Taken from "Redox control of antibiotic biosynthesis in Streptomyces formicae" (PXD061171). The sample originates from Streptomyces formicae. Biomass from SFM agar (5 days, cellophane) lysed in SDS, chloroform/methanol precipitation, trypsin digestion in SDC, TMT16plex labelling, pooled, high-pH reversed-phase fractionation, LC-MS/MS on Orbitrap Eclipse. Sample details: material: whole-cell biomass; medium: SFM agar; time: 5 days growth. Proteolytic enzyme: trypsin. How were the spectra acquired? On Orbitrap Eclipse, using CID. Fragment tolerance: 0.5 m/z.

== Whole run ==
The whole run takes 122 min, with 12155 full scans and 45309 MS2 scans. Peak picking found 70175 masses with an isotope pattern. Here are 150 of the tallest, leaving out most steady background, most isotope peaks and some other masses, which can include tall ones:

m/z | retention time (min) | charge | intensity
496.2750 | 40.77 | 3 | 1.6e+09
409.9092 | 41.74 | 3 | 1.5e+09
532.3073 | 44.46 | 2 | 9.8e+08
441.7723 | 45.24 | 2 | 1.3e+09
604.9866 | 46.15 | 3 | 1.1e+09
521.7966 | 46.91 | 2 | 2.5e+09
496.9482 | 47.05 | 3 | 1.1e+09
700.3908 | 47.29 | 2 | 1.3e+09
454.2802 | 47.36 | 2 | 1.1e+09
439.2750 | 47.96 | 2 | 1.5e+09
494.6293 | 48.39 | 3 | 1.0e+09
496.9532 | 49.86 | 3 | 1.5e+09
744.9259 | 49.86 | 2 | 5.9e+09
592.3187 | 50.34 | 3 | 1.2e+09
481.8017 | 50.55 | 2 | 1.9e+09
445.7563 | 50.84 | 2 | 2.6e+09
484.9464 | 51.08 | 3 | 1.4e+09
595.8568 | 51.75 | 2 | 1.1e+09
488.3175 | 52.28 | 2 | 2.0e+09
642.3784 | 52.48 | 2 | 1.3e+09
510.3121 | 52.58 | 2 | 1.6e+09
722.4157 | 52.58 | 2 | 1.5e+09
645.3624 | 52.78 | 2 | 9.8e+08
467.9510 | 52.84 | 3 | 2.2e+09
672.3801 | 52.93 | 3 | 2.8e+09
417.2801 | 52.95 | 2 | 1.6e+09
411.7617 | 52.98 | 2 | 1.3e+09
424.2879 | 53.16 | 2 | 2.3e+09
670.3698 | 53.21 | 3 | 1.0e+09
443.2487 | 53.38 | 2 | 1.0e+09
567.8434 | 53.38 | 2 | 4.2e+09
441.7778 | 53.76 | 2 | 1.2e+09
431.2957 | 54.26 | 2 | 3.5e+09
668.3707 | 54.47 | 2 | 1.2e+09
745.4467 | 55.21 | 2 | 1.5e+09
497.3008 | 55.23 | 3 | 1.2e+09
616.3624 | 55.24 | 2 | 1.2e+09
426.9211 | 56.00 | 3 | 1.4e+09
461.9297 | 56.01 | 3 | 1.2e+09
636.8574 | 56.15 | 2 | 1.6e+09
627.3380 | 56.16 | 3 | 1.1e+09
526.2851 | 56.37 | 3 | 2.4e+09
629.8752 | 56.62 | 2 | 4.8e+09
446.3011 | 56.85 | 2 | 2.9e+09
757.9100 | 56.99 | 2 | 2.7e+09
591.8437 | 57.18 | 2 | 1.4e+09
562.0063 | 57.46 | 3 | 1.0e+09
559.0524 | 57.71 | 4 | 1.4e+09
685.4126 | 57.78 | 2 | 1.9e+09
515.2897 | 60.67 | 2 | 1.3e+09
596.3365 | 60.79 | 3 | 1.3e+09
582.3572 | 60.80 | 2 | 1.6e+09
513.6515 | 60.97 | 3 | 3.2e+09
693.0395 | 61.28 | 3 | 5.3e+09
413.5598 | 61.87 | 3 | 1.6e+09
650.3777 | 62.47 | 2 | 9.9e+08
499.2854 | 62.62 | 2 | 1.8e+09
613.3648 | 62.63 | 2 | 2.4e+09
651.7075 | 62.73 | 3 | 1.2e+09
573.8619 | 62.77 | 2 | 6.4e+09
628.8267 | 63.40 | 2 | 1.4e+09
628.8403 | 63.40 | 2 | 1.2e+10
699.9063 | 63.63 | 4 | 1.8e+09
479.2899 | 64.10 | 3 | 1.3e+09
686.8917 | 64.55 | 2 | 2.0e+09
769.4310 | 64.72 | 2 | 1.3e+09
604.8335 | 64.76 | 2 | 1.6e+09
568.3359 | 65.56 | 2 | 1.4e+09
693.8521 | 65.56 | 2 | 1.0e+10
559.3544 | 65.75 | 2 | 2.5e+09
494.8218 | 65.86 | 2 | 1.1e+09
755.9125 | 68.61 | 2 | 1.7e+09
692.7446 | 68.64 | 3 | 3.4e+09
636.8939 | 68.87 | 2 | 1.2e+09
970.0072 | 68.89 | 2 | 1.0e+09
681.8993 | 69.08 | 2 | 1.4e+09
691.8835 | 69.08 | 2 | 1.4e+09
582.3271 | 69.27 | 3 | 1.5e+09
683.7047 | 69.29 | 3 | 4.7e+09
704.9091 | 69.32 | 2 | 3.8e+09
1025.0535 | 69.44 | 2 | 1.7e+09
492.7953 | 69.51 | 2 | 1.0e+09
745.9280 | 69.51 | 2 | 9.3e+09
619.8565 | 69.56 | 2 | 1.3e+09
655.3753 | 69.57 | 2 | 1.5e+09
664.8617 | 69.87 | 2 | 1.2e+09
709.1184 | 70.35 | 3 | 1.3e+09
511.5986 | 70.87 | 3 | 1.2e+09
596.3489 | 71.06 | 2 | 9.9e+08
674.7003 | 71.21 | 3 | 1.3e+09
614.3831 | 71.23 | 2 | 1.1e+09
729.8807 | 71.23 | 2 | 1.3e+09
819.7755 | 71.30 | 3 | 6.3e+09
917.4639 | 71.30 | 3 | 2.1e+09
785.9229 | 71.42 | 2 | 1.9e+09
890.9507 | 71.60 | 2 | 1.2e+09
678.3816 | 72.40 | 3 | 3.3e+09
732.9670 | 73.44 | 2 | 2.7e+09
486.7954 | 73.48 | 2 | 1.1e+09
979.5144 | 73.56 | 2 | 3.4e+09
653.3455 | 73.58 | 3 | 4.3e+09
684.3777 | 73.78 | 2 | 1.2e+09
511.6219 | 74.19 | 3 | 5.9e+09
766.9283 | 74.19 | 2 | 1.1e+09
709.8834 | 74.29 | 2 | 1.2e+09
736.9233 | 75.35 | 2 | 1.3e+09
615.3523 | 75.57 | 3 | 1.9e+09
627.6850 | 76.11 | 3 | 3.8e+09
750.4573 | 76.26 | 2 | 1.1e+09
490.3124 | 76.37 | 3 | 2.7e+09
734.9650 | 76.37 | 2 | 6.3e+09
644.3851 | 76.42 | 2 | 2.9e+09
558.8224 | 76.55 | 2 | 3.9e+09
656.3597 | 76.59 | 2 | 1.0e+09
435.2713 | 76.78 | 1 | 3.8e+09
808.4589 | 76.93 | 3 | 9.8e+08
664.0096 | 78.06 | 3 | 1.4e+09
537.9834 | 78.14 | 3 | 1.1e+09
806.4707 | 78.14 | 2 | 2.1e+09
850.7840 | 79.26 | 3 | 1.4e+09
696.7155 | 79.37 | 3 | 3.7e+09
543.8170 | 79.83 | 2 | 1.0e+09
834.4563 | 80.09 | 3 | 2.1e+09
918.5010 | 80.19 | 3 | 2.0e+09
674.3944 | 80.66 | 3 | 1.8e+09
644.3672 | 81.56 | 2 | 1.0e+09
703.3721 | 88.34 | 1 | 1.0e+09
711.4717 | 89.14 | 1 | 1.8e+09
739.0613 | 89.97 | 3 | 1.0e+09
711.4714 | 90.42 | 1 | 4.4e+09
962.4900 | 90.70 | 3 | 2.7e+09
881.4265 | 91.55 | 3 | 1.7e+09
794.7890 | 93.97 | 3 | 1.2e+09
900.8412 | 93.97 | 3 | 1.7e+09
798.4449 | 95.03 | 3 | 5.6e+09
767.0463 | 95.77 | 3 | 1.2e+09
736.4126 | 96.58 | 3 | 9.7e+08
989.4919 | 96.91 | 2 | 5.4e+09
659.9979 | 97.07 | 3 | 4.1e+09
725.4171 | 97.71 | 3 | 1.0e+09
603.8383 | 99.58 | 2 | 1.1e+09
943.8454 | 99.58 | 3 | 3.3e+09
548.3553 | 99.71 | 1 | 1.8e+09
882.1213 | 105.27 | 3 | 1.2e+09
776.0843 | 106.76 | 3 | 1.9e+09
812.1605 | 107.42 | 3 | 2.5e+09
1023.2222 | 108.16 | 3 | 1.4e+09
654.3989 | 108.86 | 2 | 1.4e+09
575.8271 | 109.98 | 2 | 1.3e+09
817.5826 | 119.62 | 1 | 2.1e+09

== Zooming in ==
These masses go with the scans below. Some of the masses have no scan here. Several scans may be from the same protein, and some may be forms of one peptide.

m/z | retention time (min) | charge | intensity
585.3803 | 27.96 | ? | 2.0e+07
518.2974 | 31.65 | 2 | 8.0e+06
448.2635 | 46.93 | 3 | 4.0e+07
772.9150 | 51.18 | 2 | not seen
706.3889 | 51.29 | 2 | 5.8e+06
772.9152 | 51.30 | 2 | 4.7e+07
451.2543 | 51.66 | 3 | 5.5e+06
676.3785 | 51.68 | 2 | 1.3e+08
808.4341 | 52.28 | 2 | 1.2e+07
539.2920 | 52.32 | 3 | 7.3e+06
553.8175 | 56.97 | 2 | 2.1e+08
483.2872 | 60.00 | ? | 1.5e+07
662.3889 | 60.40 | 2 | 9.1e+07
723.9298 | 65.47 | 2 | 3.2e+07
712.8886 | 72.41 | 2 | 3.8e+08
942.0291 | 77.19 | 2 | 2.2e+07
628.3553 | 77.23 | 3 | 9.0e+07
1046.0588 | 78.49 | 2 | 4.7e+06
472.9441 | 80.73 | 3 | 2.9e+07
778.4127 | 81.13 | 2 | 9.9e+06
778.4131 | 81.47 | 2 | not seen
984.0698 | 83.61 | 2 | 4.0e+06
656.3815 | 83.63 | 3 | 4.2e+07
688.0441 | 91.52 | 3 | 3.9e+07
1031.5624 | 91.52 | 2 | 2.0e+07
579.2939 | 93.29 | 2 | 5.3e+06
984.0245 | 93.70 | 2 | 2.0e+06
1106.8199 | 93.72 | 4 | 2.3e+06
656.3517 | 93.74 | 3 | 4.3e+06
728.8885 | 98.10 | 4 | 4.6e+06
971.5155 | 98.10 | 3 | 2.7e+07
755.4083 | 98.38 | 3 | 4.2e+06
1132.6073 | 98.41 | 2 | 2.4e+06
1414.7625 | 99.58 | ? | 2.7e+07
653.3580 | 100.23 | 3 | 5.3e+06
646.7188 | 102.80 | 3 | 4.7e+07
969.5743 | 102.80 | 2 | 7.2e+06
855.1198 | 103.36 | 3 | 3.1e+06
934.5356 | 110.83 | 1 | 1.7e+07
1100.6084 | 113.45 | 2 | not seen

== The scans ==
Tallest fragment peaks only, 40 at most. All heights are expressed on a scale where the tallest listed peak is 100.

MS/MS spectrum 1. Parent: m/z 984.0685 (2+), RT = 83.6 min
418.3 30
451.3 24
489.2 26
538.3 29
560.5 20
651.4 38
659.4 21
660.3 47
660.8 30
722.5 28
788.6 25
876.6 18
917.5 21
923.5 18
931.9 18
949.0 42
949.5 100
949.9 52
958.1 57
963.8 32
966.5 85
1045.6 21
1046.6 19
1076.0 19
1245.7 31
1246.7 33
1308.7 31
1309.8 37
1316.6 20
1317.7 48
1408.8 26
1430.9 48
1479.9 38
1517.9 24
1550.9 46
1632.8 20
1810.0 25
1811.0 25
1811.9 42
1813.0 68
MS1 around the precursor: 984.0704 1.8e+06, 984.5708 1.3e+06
Assignment: [TMTpro]-LAAVEEQAEALSK[TMTpro]
Reliability: 99%
Protein: Putative two-component system response regulator (KY5_5877, A0A291QHH9)
Annotated peaks: y1 (451.3), y2 (538.3), y3 (651.4), y4 (722.5), y9 (1308.7), b1 (418.3), b2 (489.2), b3 (560.5), b4 (659.4), b5 (788.6), b6 (917.5), b7 (1045.6), b9 (1245.7), b10 (1316.6)

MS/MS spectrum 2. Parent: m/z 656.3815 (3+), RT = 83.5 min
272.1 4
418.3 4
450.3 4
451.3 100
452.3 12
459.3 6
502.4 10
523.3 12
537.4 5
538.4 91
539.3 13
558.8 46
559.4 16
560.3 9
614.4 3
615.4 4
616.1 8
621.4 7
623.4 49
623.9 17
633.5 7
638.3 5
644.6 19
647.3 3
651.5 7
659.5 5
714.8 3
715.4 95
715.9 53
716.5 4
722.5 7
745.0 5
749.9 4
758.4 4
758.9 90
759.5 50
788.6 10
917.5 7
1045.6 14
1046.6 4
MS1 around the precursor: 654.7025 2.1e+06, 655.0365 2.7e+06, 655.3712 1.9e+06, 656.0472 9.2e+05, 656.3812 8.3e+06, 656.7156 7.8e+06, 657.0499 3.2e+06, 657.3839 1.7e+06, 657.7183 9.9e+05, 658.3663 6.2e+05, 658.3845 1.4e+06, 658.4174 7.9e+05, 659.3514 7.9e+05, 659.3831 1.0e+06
The same neutral mass as scan 1, in a different charge state and at about the same time. The peaks in common include scan 1's b4, b5, b6, b7, y1, y2, y3 and y4.
Assignment: [TMTpro]-LAAVEEQAEALSK[TMTpro]
Reliability: 99%
Protein: Putative two-component system response regulator (KY5_5877, A0A291QHH9)
Annotated peaks: y1 (451.3), y2 (538.4), y3 (651.5), y4 (722.5), b1 (418.3), b4 (659.5), b5 (788.6), b6 (917.5), b6++ (459.3), b7 (1045.6), b7++ (523.3), b8++ (558.8), b9++ (623.4), b11++ (715.4), b12++ (758.9), y3-H2O (633.5), b6-H2O++ (450.3), b9-H2O++ (614.4), b12-H2O++ (749.9), y1 iso1 (452.3), y2 iso1 (539.3), b7 iso1 (1046.6)

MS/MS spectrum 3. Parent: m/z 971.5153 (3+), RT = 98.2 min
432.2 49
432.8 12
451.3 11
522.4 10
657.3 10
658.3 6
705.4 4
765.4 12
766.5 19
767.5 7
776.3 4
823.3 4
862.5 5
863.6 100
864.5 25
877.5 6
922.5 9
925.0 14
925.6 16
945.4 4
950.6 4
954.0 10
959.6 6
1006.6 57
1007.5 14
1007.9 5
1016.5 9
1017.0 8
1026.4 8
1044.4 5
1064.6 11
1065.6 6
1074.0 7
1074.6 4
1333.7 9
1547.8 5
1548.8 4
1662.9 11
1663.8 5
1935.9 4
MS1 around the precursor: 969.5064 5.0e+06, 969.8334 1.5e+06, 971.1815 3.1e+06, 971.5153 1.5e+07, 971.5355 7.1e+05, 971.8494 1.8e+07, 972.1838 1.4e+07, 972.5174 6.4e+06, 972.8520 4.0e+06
Assignment: [TMTpro]-LTWATEPTETLDWSNPPFAK[TMTpro]
Reliability: 99%
Protein: Acetyl-coenzyme A synthetase (acsA, A0A291QD06)
Annotated peaks: y1 (451.3), y2 (522.4), y4 (766.5), y5 (863.6), y5++ (432.2), y7 (1064.6), y14++ (954.0), b3 (705.4), b5 (877.5), b6 (1006.6), b9 (1333.7), b11 (1547.8), b12 (1662.9), b13++ (925.0), b14 (1935.9), b16++ (1074.0), b11-H2O++ (765.4), b15-H2O++ (1016.5), y4 iso1 (767.5), y5 iso1 (864.5), b6 iso1 (1007.5), y7 iso1 (1065.6), b11 iso1 (1548.8), b12 iso1 (1663.8)

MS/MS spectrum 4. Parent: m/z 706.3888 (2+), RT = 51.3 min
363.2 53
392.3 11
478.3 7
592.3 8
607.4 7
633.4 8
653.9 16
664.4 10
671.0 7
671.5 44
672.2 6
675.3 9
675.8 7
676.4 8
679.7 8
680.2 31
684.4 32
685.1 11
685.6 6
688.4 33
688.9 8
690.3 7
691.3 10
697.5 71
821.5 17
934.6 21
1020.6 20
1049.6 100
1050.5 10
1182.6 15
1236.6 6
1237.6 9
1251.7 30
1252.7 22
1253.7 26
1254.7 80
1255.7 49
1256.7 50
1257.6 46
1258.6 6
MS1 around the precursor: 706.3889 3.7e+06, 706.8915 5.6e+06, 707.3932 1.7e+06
Assignment: [TMTpro]-SGGTTLIDTSR
Reliability: 99%
Protein: Tat pathway signal sequence domain protein (KY5_7976c, A0A291QNA8)
Annotated peaks: y3 (363.2), y10 (1020.6), b1 (392.3), b4 (607.4), b6 (821.5), b7 (934.6), b8 (1049.6), b10 (1237.6), b5-H2O (690.3), p-H2O++ (697.5), b8 iso1 (1050.5)

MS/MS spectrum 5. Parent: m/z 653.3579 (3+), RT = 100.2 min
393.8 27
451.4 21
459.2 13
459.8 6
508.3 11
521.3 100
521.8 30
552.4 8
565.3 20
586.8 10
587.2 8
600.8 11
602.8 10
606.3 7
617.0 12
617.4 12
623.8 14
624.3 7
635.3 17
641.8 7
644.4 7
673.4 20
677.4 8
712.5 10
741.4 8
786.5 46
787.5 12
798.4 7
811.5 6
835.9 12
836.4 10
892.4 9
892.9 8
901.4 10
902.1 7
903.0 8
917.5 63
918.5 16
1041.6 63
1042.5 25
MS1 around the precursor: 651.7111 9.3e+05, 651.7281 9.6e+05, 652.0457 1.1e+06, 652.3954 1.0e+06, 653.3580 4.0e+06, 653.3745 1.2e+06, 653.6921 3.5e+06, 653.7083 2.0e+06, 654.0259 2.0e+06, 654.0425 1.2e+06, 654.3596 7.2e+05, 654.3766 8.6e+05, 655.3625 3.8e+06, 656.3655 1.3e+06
Assignment: [TMTpro]-AAPELMPDAVEELLR
Reliability: 60%
Competing matches: none of these (confidence 40%)
Protein: Putative cytochrome P450 hydroxylase (KY5_3091c, A0A291Q8T4), if the peptide is right
Annotated peaks: y9 (1041.6), y9++ (521.3), y10++ (586.8), b4 (673.4), b5 (786.5), b6 (917.5), b8++ (565.3), b9++ (600.8), b13++ (835.9), b14++ (892.4), y6-NH3 (741.4), y7-H2O (811.5), b5 iso1 (787.5), b6 iso1 (918.5), y9 iso1 (1042.5)

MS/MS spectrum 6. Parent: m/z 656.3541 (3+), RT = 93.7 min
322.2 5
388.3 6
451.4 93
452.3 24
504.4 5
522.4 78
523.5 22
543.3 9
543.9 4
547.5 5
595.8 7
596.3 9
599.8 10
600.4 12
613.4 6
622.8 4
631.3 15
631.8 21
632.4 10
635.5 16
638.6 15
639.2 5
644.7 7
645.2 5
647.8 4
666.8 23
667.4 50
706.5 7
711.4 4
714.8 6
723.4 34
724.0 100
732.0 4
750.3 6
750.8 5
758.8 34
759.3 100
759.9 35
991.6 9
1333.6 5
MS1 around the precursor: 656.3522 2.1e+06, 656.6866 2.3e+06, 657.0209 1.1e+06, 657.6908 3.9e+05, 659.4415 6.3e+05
Assignment: QTDDAQLAEAFAALAK[TMTpro]
Reliability: 90%
Protein: Isocitrate dehydrogenase [NADP] (KY5_1371c, A0A291Q3V9)
Annotated peaks: y1 (451.4), y2 (522.4), y3 (635.5), y4 (706.5), b11++ (595.8), b12++ (631.8), b13++ (666.8), b14++ (723.4), b15++ (759.3), y2-H2O (504.4), y1 iso1 (452.3), y2 iso1 (523.5)

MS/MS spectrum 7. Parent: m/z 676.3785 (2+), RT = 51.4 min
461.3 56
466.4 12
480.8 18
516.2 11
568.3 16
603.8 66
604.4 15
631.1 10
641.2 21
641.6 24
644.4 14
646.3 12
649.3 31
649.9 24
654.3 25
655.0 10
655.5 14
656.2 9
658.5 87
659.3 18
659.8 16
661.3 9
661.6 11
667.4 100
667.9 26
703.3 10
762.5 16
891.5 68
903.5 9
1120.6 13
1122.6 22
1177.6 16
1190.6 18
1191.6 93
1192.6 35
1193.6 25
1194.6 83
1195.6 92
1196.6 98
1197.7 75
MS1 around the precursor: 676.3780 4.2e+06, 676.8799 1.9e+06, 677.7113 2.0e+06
Assignment: [TMTpro]-GSTVLESAAGR
Reliability: 99%
Protein: DUF4097 domain-containing protein (KY5_5708, A0A291QGT9)
Annotated peaks: y5 (461.3), y7 (703.3), y9 (903.5), b4 (649.3), b5 (762.5), b6 (891.5), b9 (1120.6), b10 (1177.6), p-H2O++ (667.4)

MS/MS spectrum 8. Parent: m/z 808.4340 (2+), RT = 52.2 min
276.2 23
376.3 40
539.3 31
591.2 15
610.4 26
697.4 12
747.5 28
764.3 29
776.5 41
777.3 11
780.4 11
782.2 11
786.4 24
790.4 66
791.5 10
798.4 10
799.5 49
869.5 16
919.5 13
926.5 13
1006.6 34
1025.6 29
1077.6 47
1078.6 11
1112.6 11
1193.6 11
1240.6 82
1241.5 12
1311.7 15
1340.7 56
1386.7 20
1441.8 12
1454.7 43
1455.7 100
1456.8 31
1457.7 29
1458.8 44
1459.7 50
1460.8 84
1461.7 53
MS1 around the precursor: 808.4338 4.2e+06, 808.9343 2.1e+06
Assignment: [TMTpro]-AYASTAGVSVETR
Reliability: 99%
Protein: Isocitrate dehydrogenase [NADP] (KY5_1371c, A0A291Q3V9)
Annotated peaks: y2 (276.2), y5 (591.2), y7 (747.5), y9 (919.5), y10 (1006.6), y11 (1077.6), y12 (1240.6), b1 (376.3), b3 (610.4), b4 (697.4), b5 (798.4), b6 (869.5), b7 (926.5), b8 (1025.6), b9 (1112.6), b11 (1340.7), b12 (1441.8), b5-H2O (780.4), b10-H2O (1193.6), b2 or y11++ (539.3), p-H2O++ (799.5), y11 iso1 (1078.6), y12 iso1 (1241.5)

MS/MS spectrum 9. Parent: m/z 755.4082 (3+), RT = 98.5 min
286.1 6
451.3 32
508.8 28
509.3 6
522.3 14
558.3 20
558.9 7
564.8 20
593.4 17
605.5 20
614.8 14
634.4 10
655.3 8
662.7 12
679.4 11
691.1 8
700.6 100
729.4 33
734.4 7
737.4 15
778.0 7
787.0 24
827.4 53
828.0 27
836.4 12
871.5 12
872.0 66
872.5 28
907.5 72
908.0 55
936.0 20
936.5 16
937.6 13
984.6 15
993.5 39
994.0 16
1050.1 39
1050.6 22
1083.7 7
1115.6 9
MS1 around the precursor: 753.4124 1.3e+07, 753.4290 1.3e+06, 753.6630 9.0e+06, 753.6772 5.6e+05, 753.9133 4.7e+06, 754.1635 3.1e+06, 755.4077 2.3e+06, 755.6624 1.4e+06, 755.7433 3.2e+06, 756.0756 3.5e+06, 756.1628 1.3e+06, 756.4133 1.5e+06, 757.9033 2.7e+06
Assignment: [TMTpro]-VVDGAGNVVLEQSVAAGDIF
Reliability: 90%
Protein: Isocitrate dehydrogenase [NADP] (KY5_1371c, A0A291Q3V9)
Annotated peaks: y4 (451.3), y5 (522.3), y6 (593.4), y9 (907.5), b9 (1115.6), b10++ (614.8), b11++ (679.4), b13++ (787.0), b14++ (836.4), b15++ (872.0), b17++ (936.0), b18++ (993.5), b19++ (1050.1), b12-H2O++ (734.4), b13-H2O++ (778.0), b14-H2O++ (827.4), b18-H2O++ (984.6)

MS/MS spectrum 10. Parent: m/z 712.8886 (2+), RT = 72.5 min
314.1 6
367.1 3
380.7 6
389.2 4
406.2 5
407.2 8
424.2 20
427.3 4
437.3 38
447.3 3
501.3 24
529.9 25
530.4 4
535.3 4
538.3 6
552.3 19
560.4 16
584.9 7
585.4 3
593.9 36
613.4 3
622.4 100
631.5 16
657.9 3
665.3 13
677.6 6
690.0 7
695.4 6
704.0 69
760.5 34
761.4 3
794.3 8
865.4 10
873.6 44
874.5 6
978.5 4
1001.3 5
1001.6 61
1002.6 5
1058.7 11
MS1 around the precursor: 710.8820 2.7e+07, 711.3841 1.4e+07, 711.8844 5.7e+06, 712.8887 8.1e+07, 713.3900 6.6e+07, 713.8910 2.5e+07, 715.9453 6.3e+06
Assignment: [TMTpro]-AAIAELQGQGY
Reliability: 99%
Protein: Isocitrate dehydrogenase [NADP] (KY5_1371c, A0A291Q3V9)
Annotated peaks: y3 (367.1), y4 (424.2), y5 (552.3), y6 (665.3), y7 (794.3), y8 (865.4), y9 (978.5), b2 (447.3), b3 (560.4), b4 (631.5), b5 (760.5), b6 (873.6), b7 (1001.6), b8 (1058.7), y4-H2O (406.2), y4-NH3 (407.2), y5-NH3 (535.3), b4-H2O (613.4), p-H2O++ (704.0), b5 iso1 (761.4), b6 iso1 (874.5), b7 iso1 (1002.6)

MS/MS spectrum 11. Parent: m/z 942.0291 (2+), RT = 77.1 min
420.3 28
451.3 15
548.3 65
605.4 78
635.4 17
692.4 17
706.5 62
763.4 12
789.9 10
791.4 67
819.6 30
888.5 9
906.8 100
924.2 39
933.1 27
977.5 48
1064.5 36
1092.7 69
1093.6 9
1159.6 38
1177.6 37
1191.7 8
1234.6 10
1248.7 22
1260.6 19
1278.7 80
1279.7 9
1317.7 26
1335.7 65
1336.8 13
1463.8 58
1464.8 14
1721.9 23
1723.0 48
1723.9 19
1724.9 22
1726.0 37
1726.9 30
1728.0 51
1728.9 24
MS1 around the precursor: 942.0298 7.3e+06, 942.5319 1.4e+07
Assignment: [TMTpro]-DGASGVWSLTGPK[TMTpro]
Reliability: 99%
Protein: Neopullulanase / Maltodextrin glucosidase (KY5_2221c, A0A291Q692)
Annotated peaks: y1 (451.3), y3 (605.4), y4 (706.5), y5 (819.6), y7 (1092.7), y8 (1191.7), y9 (1248.7), y12 (1463.8), b1 (420.3), b4 (635.4), b5 (692.4), b6 (791.4), b7 (977.5), b8 (1064.5), b9 (1177.6), b10 (1278.7), y6-H2O (888.5), b9-H2O (1159.6), b10-H2O (1260.6), b11-H2O (1317.7), a6 (763.4), y2 or b3 (548.3), y10 or b11 (1335.7), p-H2O++ (933.1), y7 iso1 (1093.6), b10 iso1 (1279.7), y12 iso1 (1464.8)

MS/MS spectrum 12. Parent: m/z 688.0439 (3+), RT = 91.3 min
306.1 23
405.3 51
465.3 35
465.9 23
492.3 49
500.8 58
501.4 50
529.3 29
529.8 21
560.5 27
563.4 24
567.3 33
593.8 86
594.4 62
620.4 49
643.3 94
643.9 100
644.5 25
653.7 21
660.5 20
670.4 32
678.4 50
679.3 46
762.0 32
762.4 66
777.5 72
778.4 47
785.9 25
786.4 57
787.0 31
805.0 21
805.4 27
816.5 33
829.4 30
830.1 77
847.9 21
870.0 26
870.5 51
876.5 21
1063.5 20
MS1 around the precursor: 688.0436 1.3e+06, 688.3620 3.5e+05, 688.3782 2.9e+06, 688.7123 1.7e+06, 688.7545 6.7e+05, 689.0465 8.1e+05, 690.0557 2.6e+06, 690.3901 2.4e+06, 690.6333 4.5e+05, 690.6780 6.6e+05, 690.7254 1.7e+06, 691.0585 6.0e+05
Assignment: [TMTpro]-ESVPVLAGEVVDASVMR
Reliability: 99%
Protein: Isocitrate dehydrogenase [NADP] (KY5_1371c, A0A291Q3V9)
Annotated peaks: y2 (306.1), y3 (405.3), y4 (492.3), y5 (563.4), y6 (678.4), y7 (777.5), y8 (876.5), y11++ (567.3), b3 (620.4), b5 (816.5), b8++ (529.3), b9++ (593.8), b10++ (643.3), b13++ (786.4), b14++ (829.4), b15-H2O++ (870.0), y7 iso1 (778.4)

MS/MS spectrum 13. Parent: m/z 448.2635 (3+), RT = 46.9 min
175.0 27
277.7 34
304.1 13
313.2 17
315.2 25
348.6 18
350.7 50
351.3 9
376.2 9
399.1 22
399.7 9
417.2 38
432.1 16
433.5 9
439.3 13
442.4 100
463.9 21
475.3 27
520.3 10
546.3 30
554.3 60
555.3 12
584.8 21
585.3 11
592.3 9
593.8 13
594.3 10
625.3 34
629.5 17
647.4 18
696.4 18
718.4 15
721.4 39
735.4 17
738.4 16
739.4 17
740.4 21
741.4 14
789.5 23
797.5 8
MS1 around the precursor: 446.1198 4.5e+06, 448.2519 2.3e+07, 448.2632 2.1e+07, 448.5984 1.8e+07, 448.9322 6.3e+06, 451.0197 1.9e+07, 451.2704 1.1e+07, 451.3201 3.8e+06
Assignment: [TMTpro]-AVATAAHLER
Reliability: 99%
Protein: Putative two-component system response regulator (KY5_5877, A0A291QHH9)
Annotated peaks: y1 (175.0), y2 (304.1), y3 (417.2), y4 (554.3), y4++ (277.7), y5 (625.3), y5++ (313.2), y6 (696.4), y6++ (348.6), y7 (797.5), y7++ (399.1), b1 (376.2), b3 (546.3), b4 (647.4), b5 (718.4), b6 (789.5), b7++ (463.9), b8++ (520.3), b9++ (584.8), b4-H2O (629.5), b5-H2O++ (350.7), b2 or y9-H2O++ (475.3), p-H2O+++ (442.4), y4 iso1 (555.3)

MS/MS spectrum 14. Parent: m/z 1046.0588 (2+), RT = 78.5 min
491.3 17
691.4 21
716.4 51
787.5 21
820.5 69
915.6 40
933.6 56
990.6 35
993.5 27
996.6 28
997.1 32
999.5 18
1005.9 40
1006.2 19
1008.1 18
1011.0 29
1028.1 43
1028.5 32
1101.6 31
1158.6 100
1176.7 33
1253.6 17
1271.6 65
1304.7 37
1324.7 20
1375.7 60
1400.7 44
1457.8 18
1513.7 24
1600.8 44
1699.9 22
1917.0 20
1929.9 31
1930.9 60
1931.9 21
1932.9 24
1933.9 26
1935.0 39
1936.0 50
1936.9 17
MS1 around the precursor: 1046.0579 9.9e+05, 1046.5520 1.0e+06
Assignment: [TMTpro]-SVSLELGGEQAPLAMER
Reliability: 99%
Protein: Neopullulanase / Maltodextrin glucosidase (KY5_2221c, A0A291Q692)
Annotated peaks: y6 (716.4), y7 (787.5), y8 (915.6), y10 (1101.6), y11 (1158.6), y12 (1271.6), y13 (1400.7), y14 (1513.7), y15 (1600.8), y16 (1699.9), b2 (491.3), b4 (691.4), b5 (820.5), b6 (933.6), b7 (990.6), b9 (1176.7), b10 (1304.7), b11 (1375.7), b16 (1917.0), y12-H2O (1253.6)

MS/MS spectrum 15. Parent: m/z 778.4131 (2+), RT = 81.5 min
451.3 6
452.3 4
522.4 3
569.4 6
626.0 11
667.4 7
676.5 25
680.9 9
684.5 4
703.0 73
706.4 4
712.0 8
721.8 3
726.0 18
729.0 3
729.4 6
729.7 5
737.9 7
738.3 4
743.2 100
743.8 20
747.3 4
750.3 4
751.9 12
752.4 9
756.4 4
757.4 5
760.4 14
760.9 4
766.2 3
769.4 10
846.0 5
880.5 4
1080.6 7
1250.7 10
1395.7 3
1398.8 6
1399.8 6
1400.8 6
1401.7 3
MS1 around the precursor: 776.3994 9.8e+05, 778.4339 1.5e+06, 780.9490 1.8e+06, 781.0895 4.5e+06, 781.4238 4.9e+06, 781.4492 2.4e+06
Assignment: [TMTpro]-VTDPYSLGLTAD
Reliability: 70%
Competing matches: none of these (confidence 30%)
Protein: Neopullulanase / Maltodextrin glucosidase (KY5_2221c, A0A291Q692), if the peptide is right
Annotated peaks: y7 (676.5), b5 (880.5), b7 (1080.6), b9 (1250.7), p-H2O++ (769.4)

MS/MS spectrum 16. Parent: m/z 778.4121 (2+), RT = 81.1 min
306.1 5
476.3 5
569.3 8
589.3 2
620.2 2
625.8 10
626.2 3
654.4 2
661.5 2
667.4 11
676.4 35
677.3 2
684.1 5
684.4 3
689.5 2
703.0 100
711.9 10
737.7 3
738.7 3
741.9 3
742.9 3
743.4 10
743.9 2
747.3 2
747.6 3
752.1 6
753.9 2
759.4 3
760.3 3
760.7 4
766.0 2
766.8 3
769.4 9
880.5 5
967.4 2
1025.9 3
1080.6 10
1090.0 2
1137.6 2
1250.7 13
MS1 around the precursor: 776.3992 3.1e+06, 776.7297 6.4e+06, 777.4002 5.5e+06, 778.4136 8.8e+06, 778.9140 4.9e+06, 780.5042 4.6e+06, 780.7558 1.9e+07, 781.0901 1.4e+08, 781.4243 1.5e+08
Assignment: [TMTpro]-VTDPYSLGLTAD
Reliability: 99%
Protein: Neopullulanase / Maltodextrin glucosidase (KY5_2221c, A0A291Q692)
Annotated peaks: y3 (306.1), y5 (476.3), y6 (589.3), y7 (676.4), b5 (880.5), b6 (967.4), b7 (1080.6), b8 (1137.6), b9 (1250.7), a4 (689.5), p-H2O++ (769.4), y7 iso1 (677.3)

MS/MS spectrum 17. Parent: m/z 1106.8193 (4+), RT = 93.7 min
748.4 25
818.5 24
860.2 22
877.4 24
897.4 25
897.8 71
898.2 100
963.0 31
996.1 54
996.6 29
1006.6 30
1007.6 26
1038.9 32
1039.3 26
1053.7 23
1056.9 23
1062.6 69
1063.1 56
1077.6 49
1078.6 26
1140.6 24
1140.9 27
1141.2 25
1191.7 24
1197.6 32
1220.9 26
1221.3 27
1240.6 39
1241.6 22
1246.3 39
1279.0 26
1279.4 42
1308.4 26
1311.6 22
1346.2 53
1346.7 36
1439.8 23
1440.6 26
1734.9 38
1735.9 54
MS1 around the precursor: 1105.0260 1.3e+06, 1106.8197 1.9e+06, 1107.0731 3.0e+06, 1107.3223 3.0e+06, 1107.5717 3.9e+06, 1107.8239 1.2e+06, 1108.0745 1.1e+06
Relative to scan 8, this peptide measures about 2808.39 Da heavier. Recurring here: that scan's y10, y11 and y12.
Assignment: [TMTpro]-TDSTIIYTHTDEAPALATHSFLPVVQAYASTAGVSVETR
Reliability: 90%
Protein: Isocitrate dehydrogenase [NADP] (KY5_1371c, A0A291Q3V9)
Annotated peaks: y8 (818.5), y10 (1006.6), y11 (1077.6), y12 (1240.6), y13 (1311.6), y14 (1439.8), y17 (1734.9), y29+++ (996.6), b22++ (1346.2), b22+++ (897.8), b24+++ (963.0), b25+++ (996.1), b26+++ (1038.9), b27+++ (1062.6), b29+++ (1140.6), b34+++ or y25-H2O++ (1279.0), y11 iso1 (1078.6), y12 iso1 (1241.6), y14 iso1 (1440.6)

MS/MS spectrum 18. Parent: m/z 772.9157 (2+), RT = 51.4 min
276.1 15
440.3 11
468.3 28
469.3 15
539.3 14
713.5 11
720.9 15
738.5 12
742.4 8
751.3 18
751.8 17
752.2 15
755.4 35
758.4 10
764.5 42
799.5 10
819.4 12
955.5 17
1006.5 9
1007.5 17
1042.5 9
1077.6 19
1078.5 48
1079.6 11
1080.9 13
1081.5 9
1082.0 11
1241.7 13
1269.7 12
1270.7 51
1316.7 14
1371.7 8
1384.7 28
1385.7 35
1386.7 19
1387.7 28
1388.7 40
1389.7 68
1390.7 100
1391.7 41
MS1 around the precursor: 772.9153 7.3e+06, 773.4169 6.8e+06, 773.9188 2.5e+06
Assignment: [TMTpro]-YASTAGVSVETR
Reliability: 40%
Competing matches: none of these (confidence 60%)
Protein: Isocitrate dehydrogenase [NADP] (KY5_1371c, A0A291Q3V9), if the peptide is right
Annotated peaks: y2 (276.1), y10 (1006.5), y11 (1077.6), b1 (468.3), b2 (539.3), b10 (1269.7), a1 (440.3), a10 (1241.7)

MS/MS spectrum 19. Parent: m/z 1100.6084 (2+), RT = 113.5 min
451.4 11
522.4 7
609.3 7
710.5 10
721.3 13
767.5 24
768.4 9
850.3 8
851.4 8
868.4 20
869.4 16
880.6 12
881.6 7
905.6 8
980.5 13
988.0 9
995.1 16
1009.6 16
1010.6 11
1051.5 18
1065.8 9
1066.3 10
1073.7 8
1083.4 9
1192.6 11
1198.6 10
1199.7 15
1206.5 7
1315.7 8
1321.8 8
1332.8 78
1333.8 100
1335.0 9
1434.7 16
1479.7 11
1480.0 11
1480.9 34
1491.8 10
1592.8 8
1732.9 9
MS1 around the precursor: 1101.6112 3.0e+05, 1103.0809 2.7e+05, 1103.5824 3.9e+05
Assignment: DYLTDLFPILELGTSAK[TMTpro]
Reliability: 99%
Protein: Isocitrate dehydrogenase [NADP] (KY5_1371c, A0A291Q3V9)
Annotated peaks: y1 (451.4), y2 (522.4), y4 (710.5), y5 (767.5), y6 (880.6), y7 (1009.6), y10 (1332.8), y11 (1480.0), y12 (1592.8), b6 (721.3), b7 (868.4), y10-NH3 (1315.7), b7-H2O (850.3), y5 iso1 (768.4), y6 iso1 (881.6), y7 iso1 (1010.6)

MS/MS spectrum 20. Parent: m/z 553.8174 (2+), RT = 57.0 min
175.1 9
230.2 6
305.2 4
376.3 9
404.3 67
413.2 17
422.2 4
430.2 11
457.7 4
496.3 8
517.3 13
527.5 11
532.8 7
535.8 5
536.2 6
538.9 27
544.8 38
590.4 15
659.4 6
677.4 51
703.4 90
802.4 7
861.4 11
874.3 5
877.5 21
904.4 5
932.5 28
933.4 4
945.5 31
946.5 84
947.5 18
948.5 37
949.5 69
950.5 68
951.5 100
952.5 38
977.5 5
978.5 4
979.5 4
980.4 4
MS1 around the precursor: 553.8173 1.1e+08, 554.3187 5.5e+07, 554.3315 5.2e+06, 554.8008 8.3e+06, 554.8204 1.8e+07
Assignment: [TMTpro]-VWSPSAR
Reliability: 99%
Protein: Neopullulanase / Maltodextrin glucosidase (KY5_2221c, A0A291Q692)
Annotated peaks: y1 (175.1), y4 (430.2), y5 (517.3), y6 (703.4), b1 (404.3), b2 (590.4), b3 (677.4), b5 (861.4), b6 (932.5), y4-NH3 (413.2), b3-H2O (659.4), a1 (376.3), a6 (904.4), p-H2O++ (544.8), b6 iso1 (933.4)

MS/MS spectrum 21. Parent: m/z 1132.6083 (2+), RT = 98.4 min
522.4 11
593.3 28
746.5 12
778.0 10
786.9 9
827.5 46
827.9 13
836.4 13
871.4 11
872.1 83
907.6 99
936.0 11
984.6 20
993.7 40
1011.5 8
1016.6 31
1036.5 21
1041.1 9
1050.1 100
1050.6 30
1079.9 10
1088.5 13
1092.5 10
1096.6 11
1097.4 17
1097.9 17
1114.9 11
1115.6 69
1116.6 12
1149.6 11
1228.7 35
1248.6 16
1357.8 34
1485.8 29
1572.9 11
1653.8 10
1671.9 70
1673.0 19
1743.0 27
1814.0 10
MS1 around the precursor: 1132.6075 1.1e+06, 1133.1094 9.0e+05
The same neutral mass as scan 9, in a different charge state and at about the same time. Recurring here: that scan's b9, y5, y6 and y9.
Assignment: [TMTpro]-VVDGAGNVVLEQSVAAGDIF
Reliability: 99%
Protein: Isocitrate dehydrogenase [NADP] (KY5_1371c, A0A291Q3V9)
Annotated peaks: y5 (522.4), y6 (593.3), y9 (907.6), y10 (1036.5), y11 (1149.6), y12 (1248.6), b5 (746.5), b8 (1016.6), b9 (1115.6), b10 (1228.7), b11 (1357.8), b12 (1485.8), b13 (1572.9), b14 (1671.9), b15 (1743.0), b16 (1814.0), b14-H2O (1653.8), b9 iso1 (1116.6), b14 iso1 (1673.0)

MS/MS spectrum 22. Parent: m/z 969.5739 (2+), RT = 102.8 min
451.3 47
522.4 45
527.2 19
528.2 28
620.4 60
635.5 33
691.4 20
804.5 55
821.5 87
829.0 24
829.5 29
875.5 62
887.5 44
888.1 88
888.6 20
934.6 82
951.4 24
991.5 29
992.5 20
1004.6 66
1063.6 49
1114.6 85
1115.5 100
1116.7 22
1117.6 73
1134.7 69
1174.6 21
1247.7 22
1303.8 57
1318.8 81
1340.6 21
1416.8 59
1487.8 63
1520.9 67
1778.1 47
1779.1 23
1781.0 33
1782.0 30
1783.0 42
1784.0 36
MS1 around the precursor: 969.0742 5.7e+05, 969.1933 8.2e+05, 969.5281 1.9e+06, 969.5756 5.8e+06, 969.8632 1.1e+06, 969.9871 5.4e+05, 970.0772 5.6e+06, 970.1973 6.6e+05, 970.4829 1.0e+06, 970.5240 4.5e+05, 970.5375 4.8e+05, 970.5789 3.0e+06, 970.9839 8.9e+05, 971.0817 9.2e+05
Assignment: [TMTpro]-ISDALAELGELAK[TMTpro]
Reliability: 99%
Protein: Isocitrate dehydrogenase [NADP] (KY5_1371c, A0A291Q3V9)
Annotated peaks: y1 (451.3), y2 (522.4), y3 (635.5), y5 (821.5), y6 (934.6), y7 (1063.6), y8 (1134.7), y9 (1247.7), y10 (1318.8), y12 (1520.9), b3 (620.4), b4 (691.4), b5 (804.5), b6 (875.5), b7 (1004.6), b8 (1117.6), b9 (1174.6), b10 (1303.8), b11 (1416.8), b12 (1487.8)

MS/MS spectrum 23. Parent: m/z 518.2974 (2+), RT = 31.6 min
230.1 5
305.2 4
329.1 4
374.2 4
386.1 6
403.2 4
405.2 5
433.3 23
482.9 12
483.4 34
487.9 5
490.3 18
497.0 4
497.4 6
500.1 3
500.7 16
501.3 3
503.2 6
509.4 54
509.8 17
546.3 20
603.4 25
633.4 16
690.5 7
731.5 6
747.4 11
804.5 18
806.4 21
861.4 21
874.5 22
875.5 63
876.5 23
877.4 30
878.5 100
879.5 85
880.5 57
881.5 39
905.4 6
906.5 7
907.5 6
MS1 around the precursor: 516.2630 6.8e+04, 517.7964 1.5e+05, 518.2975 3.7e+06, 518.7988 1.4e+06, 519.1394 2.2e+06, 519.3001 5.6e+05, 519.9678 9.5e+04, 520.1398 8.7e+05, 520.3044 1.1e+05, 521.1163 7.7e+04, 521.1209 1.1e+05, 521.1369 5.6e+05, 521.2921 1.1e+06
Assignment: [TMTpro]-QISGGGGR
Reliability: 99%
Protein: Putative membrane protein (KY5_3753c, A0A291QAQ0)
Annotated peaks: y5 (403.2), y6 (490.3), y7 (603.4), b1 (433.3), b2 (546.3), b3 (633.4), b4 (690.5), b5 (747.4), b6 (804.5), b7 (861.4), y4-NH3 (329.1), y5-NH3 (386.1), a1 (405.2), p-H2O++ (509.4)

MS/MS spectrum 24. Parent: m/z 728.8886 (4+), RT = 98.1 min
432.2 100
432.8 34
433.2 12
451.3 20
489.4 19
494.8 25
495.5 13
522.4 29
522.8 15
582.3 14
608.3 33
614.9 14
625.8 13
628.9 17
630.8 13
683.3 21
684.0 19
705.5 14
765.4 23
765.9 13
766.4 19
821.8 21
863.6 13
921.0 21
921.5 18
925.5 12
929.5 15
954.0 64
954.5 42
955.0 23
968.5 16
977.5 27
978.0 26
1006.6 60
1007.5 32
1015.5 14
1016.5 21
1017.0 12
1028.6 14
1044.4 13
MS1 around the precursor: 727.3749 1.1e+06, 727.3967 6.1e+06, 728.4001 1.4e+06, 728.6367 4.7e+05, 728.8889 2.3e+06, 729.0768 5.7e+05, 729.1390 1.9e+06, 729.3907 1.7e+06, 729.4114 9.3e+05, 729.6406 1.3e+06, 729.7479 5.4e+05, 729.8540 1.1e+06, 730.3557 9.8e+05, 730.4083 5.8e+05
The same neutral mass as scan 3, in a different charge state and at about the same time. The peaks in common include that scan's b3, b6, y1, y2, y5, y5++ and y14++.
Assignment: [TMTpro]-LTWATEPTETLDWSNPPFAK[TMTpro]
Reliability: 90%
Protein: Acetyl-coenzyme A synthetase (acsA, A0A291QD06)
Annotated peaks: y1 (451.3), y2 (522.4), y5 (863.6), y5++ (432.2), y6 (977.5), y6++ (489.4), y8++ (625.8), y9++ (683.3), y14++ (954.0), b3 (705.5), b6 (1006.6), b13++ (925.5), b14++ (968.5), b11-H2O++ (765.4), b15-H2O++ (1016.5), b6 iso1 (1007.5)

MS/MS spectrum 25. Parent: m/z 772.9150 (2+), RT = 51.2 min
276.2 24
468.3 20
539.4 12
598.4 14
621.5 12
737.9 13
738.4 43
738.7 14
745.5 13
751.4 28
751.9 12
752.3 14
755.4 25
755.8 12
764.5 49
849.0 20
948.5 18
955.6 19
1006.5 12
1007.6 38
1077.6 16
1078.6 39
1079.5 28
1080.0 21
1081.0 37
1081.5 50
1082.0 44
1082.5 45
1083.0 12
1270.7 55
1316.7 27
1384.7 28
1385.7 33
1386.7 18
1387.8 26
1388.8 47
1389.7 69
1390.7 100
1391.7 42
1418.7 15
Assignment: [TMTpro]-YASTAGVSVETR
Reliability: 25%
Competing matches: none of these (confidence 75%)
Protein: Isocitrate dehydrogenase [NADP] (KY5_1371c, A0A291Q3V9), if the peptide is right
Annotated peaks: y2 (276.2), y10 (1006.5), y11 (1077.6), b1 (468.3), b2 (539.4), a3 (598.4)

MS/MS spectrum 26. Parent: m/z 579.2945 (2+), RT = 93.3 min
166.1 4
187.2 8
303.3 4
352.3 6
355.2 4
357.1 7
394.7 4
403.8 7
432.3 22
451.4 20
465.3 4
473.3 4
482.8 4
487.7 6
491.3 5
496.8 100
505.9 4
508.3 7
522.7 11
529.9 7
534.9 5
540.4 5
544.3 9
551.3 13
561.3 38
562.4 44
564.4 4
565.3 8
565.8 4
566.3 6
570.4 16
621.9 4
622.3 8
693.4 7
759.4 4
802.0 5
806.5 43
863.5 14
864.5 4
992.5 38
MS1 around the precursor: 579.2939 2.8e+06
Assignment: [TMTpro]-WDSLGEF
Reliability: 98%
Protein: Isocitrate dehydrogenase [NADP] (KY5_1371c, A0A291Q3V9)
Annotated peaks: y1 (166.1), y3 (352.3), y4 (465.3), b1 (491.3), b3 (693.4), b4 (806.5), b5 (863.5), b6 (992.5), p-H2O++ (570.4), b5 iso1 (864.5)

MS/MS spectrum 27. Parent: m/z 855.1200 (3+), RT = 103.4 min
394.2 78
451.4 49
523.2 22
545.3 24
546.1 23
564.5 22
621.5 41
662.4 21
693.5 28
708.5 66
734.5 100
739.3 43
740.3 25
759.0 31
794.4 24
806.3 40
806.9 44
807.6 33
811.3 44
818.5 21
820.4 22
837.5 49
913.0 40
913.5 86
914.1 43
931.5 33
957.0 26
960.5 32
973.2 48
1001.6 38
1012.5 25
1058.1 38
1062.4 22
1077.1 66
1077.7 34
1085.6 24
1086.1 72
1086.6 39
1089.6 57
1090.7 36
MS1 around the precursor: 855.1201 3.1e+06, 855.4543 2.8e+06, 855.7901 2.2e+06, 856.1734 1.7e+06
Assignment: [TMTpro]-TAAVGNIGTPIVDVVLSEEPYD
Reliability: 90%
Protein: UDP-N-acetylmuramoylalanine--D-glutamate ligase (murD, A0A291Q6L4)
Annotated peaks: y3 (394.2), y4 (523.2), y6 (739.3), b6 (818.5), b7 (931.5), b9 (1089.6), b9++ (545.3), b14++ (806.9), b16++ (913.0), b17++ (957.0), b19++ (1085.6), b18-H2O++ or b18-NH3++ (1012.5), y6 iso1 (740.3), b9 iso1 (1090.7)

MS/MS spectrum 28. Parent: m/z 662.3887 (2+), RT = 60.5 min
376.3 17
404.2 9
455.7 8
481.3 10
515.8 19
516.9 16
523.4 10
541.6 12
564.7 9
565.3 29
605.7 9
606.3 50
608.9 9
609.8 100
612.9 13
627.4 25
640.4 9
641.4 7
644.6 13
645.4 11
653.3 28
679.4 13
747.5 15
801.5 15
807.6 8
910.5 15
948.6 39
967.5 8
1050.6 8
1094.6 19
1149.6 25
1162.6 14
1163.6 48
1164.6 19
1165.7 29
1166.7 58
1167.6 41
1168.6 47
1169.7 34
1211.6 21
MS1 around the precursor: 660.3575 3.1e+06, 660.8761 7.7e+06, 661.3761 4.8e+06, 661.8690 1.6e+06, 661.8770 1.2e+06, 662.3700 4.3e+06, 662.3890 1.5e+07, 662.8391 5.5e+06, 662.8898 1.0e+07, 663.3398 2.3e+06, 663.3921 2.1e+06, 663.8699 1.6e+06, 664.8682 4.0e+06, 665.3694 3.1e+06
Assignment: [TMTpro]-AFGVQATAVR
Reliability: 99%
Protein: UDP-N-acetylmuramoylalanine--D-glutamate ligase (murD, A0A291Q6L4)
Annotated peaks: y6 (645.4), y8 (801.5), y9 (948.6), b1 (376.3), b2 (523.4), b4 (679.4), b5 (807.6), b8 (1050.6), b9 (1149.6), y6-H2O (627.4), p-H2O++ (653.3)

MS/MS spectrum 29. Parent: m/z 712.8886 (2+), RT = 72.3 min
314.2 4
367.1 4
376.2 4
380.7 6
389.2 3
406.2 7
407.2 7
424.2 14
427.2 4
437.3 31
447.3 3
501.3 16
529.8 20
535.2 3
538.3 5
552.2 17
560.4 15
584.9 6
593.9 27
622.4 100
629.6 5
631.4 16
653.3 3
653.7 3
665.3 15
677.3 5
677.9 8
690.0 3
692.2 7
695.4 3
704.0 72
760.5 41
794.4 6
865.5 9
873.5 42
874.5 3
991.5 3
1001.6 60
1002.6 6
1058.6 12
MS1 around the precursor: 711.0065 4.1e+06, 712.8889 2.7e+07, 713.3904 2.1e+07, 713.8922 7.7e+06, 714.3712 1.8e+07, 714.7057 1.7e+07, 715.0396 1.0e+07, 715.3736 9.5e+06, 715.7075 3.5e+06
The same precursor as scan 10 and at about the same time. The peaks in common include that scan's b7, b8, y3, y4, y5, y6, y7 and y8.
Assignment: [TMTpro]-AAIAELQGQGY
Reliability: 99%
Protein: Isocitrate dehydrogenase [NADP] (KY5_1371c, A0A291Q3V9)
Annotated peaks: y3 (367.1), y4 (424.2), y5 (552.2), y6 (665.3), y7 (794.4), y8 (865.5), b1 (376.2), b2 (447.3), b3 (560.4), b4 (631.4), b5 (760.5), b6 (873.5), b7 (1001.6), b8 (1058.6), y4-H2O (406.2), y4-NH3 (407.2), y5-NH3 (535.2), p-H2O++ (704.0), b6 iso1 (874.5), b7 iso1 (1002.6)

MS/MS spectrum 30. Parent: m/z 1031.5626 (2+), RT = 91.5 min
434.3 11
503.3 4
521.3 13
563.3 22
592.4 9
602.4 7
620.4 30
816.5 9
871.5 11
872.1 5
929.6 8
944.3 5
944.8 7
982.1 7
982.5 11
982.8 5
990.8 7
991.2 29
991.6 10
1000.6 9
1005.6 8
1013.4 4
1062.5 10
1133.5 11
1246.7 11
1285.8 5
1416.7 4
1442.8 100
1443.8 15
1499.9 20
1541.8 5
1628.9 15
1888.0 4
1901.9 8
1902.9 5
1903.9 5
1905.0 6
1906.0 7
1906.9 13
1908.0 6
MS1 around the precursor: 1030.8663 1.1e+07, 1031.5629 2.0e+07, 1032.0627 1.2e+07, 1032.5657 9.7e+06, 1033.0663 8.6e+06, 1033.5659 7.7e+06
The same neutral mass as scan 12, at another charge and at about the same time. Recurring here: that scan's b3, b5 and y5.
Assignment: [TMTpro]-ESVPVLAGEVVDASVMR
Reliability: 99%
Protein: Isocitrate dehydrogenase [NADP] (KY5_1371c, A0A291Q3V9)
Annotated peaks: y5 (563.3), y9 (1005.6), y10 (1062.5), y11 (1133.5), y12 (1246.7), y14 (1442.8), y15 (1541.8), y16 (1628.9), b1 (434.3), b2 (521.3), b3 (620.4), b5 (816.5), b6 (929.6), b7 (1000.6), b10 (1285.8), b12 (1499.9), b16 (1888.0), b3-H2O (602.4), b7-H2O (982.5), a3 (592.4), y14 iso1 (1443.8)

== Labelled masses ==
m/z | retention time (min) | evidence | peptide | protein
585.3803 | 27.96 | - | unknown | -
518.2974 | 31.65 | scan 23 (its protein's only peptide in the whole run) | [TMTpro]-QISGGGGR | Putative membrane protein (A0A291QAQ0) (rests on one peptide)
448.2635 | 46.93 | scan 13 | [TMTpro]-AVATAAHLER | Putative two-component system response regulator (A0A291QHH9)
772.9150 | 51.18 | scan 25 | [TMTpro]-YASTAGVSVETR (only a guess) | Isocitrate dehydrogenase [NADP] (A0A291Q3V9), if the peptide is right
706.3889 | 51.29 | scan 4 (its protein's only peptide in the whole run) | [TMTpro]-SGGTTLIDTSR | Tat pathway signal sequence domain protein (A0A291QNA8) (rests on one peptide)
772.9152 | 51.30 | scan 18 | [TMTpro]-YASTAGVSVETR (only a guess) | Isocitrate dehydrogenase [NADP] (A0A291Q3V9), if the peptide is right
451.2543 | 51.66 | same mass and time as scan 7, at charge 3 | [TMTpro]-GSTVLESAAGR | DUF4097 domain-containing protein (A0A291QGT9)
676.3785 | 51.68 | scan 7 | [TMTpro]-GSTVLESAAGR | DUF4097 domain-containing protein (A0A291QGT9)
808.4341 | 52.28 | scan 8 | [TMTpro]-AYASTAGVSVETR | Isocitrate dehydrogenase [NADP] (A0A291Q3V9)
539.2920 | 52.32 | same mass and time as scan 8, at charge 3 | [TMTpro]-AYASTAGVSVETR | Isocitrate dehydrogenase [NADP] (A0A291Q3V9)
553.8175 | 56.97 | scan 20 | [TMTpro]-VWSPSAR | Neopullulanase / Maltodextrin glucosidase (A0A291Q692)
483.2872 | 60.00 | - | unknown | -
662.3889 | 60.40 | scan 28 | [TMTpro]-AFGVQATAVR | murD
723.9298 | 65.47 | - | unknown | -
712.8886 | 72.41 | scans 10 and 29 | [TMTpro]-AAIAELQGQGY | Isocitrate dehydrogenase [NADP] (A0A291Q3V9)
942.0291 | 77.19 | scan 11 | [TMTpro]-DGASGVWSLTGPK[TMTpro] | Neopullulanase / Maltodextrin glucosidase (A0A291Q692)
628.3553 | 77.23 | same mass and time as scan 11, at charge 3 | [TMTpro]-DGASGVWSLTGPK[TMTpro] | Neopullulanase / Maltodextrin glucosidase (A0A291Q692)
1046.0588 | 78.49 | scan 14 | [TMTpro]-SVSLELGGEQAPLAMER | Neopullulanase / Maltodextrin glucosidase (A0A291Q692)
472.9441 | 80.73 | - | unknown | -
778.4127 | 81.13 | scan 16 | [TMTpro]-VTDPYSLGLTAD | Neopullulanase / Maltodextrin glucosidase (A0A291Q692)
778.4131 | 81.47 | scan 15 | [TMTpro]-VTDPYSLGLTAD (uncertain) | Neopullulanase / Maltodextrin glucosidase (A0A291Q692), if the peptide is right
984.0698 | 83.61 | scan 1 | [TMTpro]-LAAVEEQAEALSK[TMTpro] | Putative two-component system response regulator (A0A291QHH9)
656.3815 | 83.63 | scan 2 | [TMTpro]-LAAVEEQAEALSK[TMTpro] | Putative two-component system response regulator (A0A291QHH9)
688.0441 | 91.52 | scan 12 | [TMTpro]-ESVPVLAGEVVDASVMR | Isocitrate dehydrogenase [NADP] (A0A291Q3V9)
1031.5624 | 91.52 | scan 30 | [TMTpro]-ESVPVLAGEVVDASVMR | Isocitrate dehydrogenase [NADP] (A0A291Q3V9)
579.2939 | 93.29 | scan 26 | [TMTpro]-WDSLGEF | Isocitrate dehydrogenase [NADP] (A0A291Q3V9)
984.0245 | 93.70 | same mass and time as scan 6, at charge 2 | QTDDAQLAEAFAALAK[TMTpro] | Isocitrate dehydrogenase [NADP] (A0A291Q3V9)
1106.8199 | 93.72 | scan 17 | [TMTpro]-TDSTIIYTHTDEAPALATHSFLPVVQAYASTAGVSVETR | Isocitrate dehydrogenase [NADP] (A0A291Q3V9)
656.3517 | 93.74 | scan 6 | QTDDAQLAEAFAALAK[TMTpro] | Isocitrate dehydrogenase [NADP] (A0A291Q3V9)
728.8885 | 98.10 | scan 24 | [TMTpro]-LTWATEPTETLDWSNPPFAK[TMTpro] | acsA
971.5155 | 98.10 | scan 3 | [TMTpro]-LTWATEPTETLDWSNPPFAK[TMTpro] | acsA
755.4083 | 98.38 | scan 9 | [TMTpro]-VVDGAGNVVLEQSVAAGDIF | Isocitrate dehydrogenase [NADP] (A0A291Q3V9)
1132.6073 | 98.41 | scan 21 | [TMTpro]-VVDGAGNVVLEQSVAAGDIF | Isocitrate dehydrogenase [NADP] (A0A291Q3V9)
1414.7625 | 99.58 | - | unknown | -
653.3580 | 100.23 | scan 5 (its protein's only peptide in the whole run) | [TMTpro]-AAPELMPDAVEELLR (uncertain) | Putative cytochrome P450 hydroxylase (A0A291Q8T4), if the peptide is right (rests on one peptide)
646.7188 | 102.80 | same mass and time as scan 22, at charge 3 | [TMTpro]-ISDALAELGELAK[TMTpro] | Isocitrate dehydrogenase [NADP] (A0A291Q3V9)
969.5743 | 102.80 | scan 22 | [TMTpro]-ISDALAELGELAK[TMTpro] | Isocitrate dehydrogenase [NADP] (A0A291Q3V9)
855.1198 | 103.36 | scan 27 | [TMTpro]-TAAVGNIGTPIVDVVLSEEPYD | murD
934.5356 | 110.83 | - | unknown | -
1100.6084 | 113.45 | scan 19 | DYLTDLFPILELGTSAK[TMTpro] | Isocitrate dehydrogenase [NADP] (A0A291Q3V9)

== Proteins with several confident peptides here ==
- Scans 1, 2 and 13: 2 peptides of Putative two-component system response regulator (KY5_5877, A0A291QHH9). These scans cover residues 168-180 and 191-200 of its 227 residues.
- Scans 6, 8, 9, 10, 12, 17, 19, 21, 22, 26, 29 and 30: 9 peptides of Isocitrate dehydrogenase [NADP] (KY5_1371c, A0A291Q3V9). These scans cover residues 2-40, 62-74, 95-105, 212-228, 435-454, 546-562, 599-605 and 672-687 of its 739 residues. Scans 18 and 25 may belong here too.
- Scans 11, 14, 16 and 20: 4 peptides of Neopullulanase / Maltodextrin glucosidase (KY5_2221c, A0A291Q692). These scans cover residues 195-224, 237-243 and 250-261 of its 906 residues. Scan 15 may belong here too.
- Scans 27 and 28: 2 peptides of UDP-N-acetylmuramoylalanine--D-glutamate ligase (murD, A0A291Q6L4). These scans cover residues 148-169 and 311-320 of its 478 residues.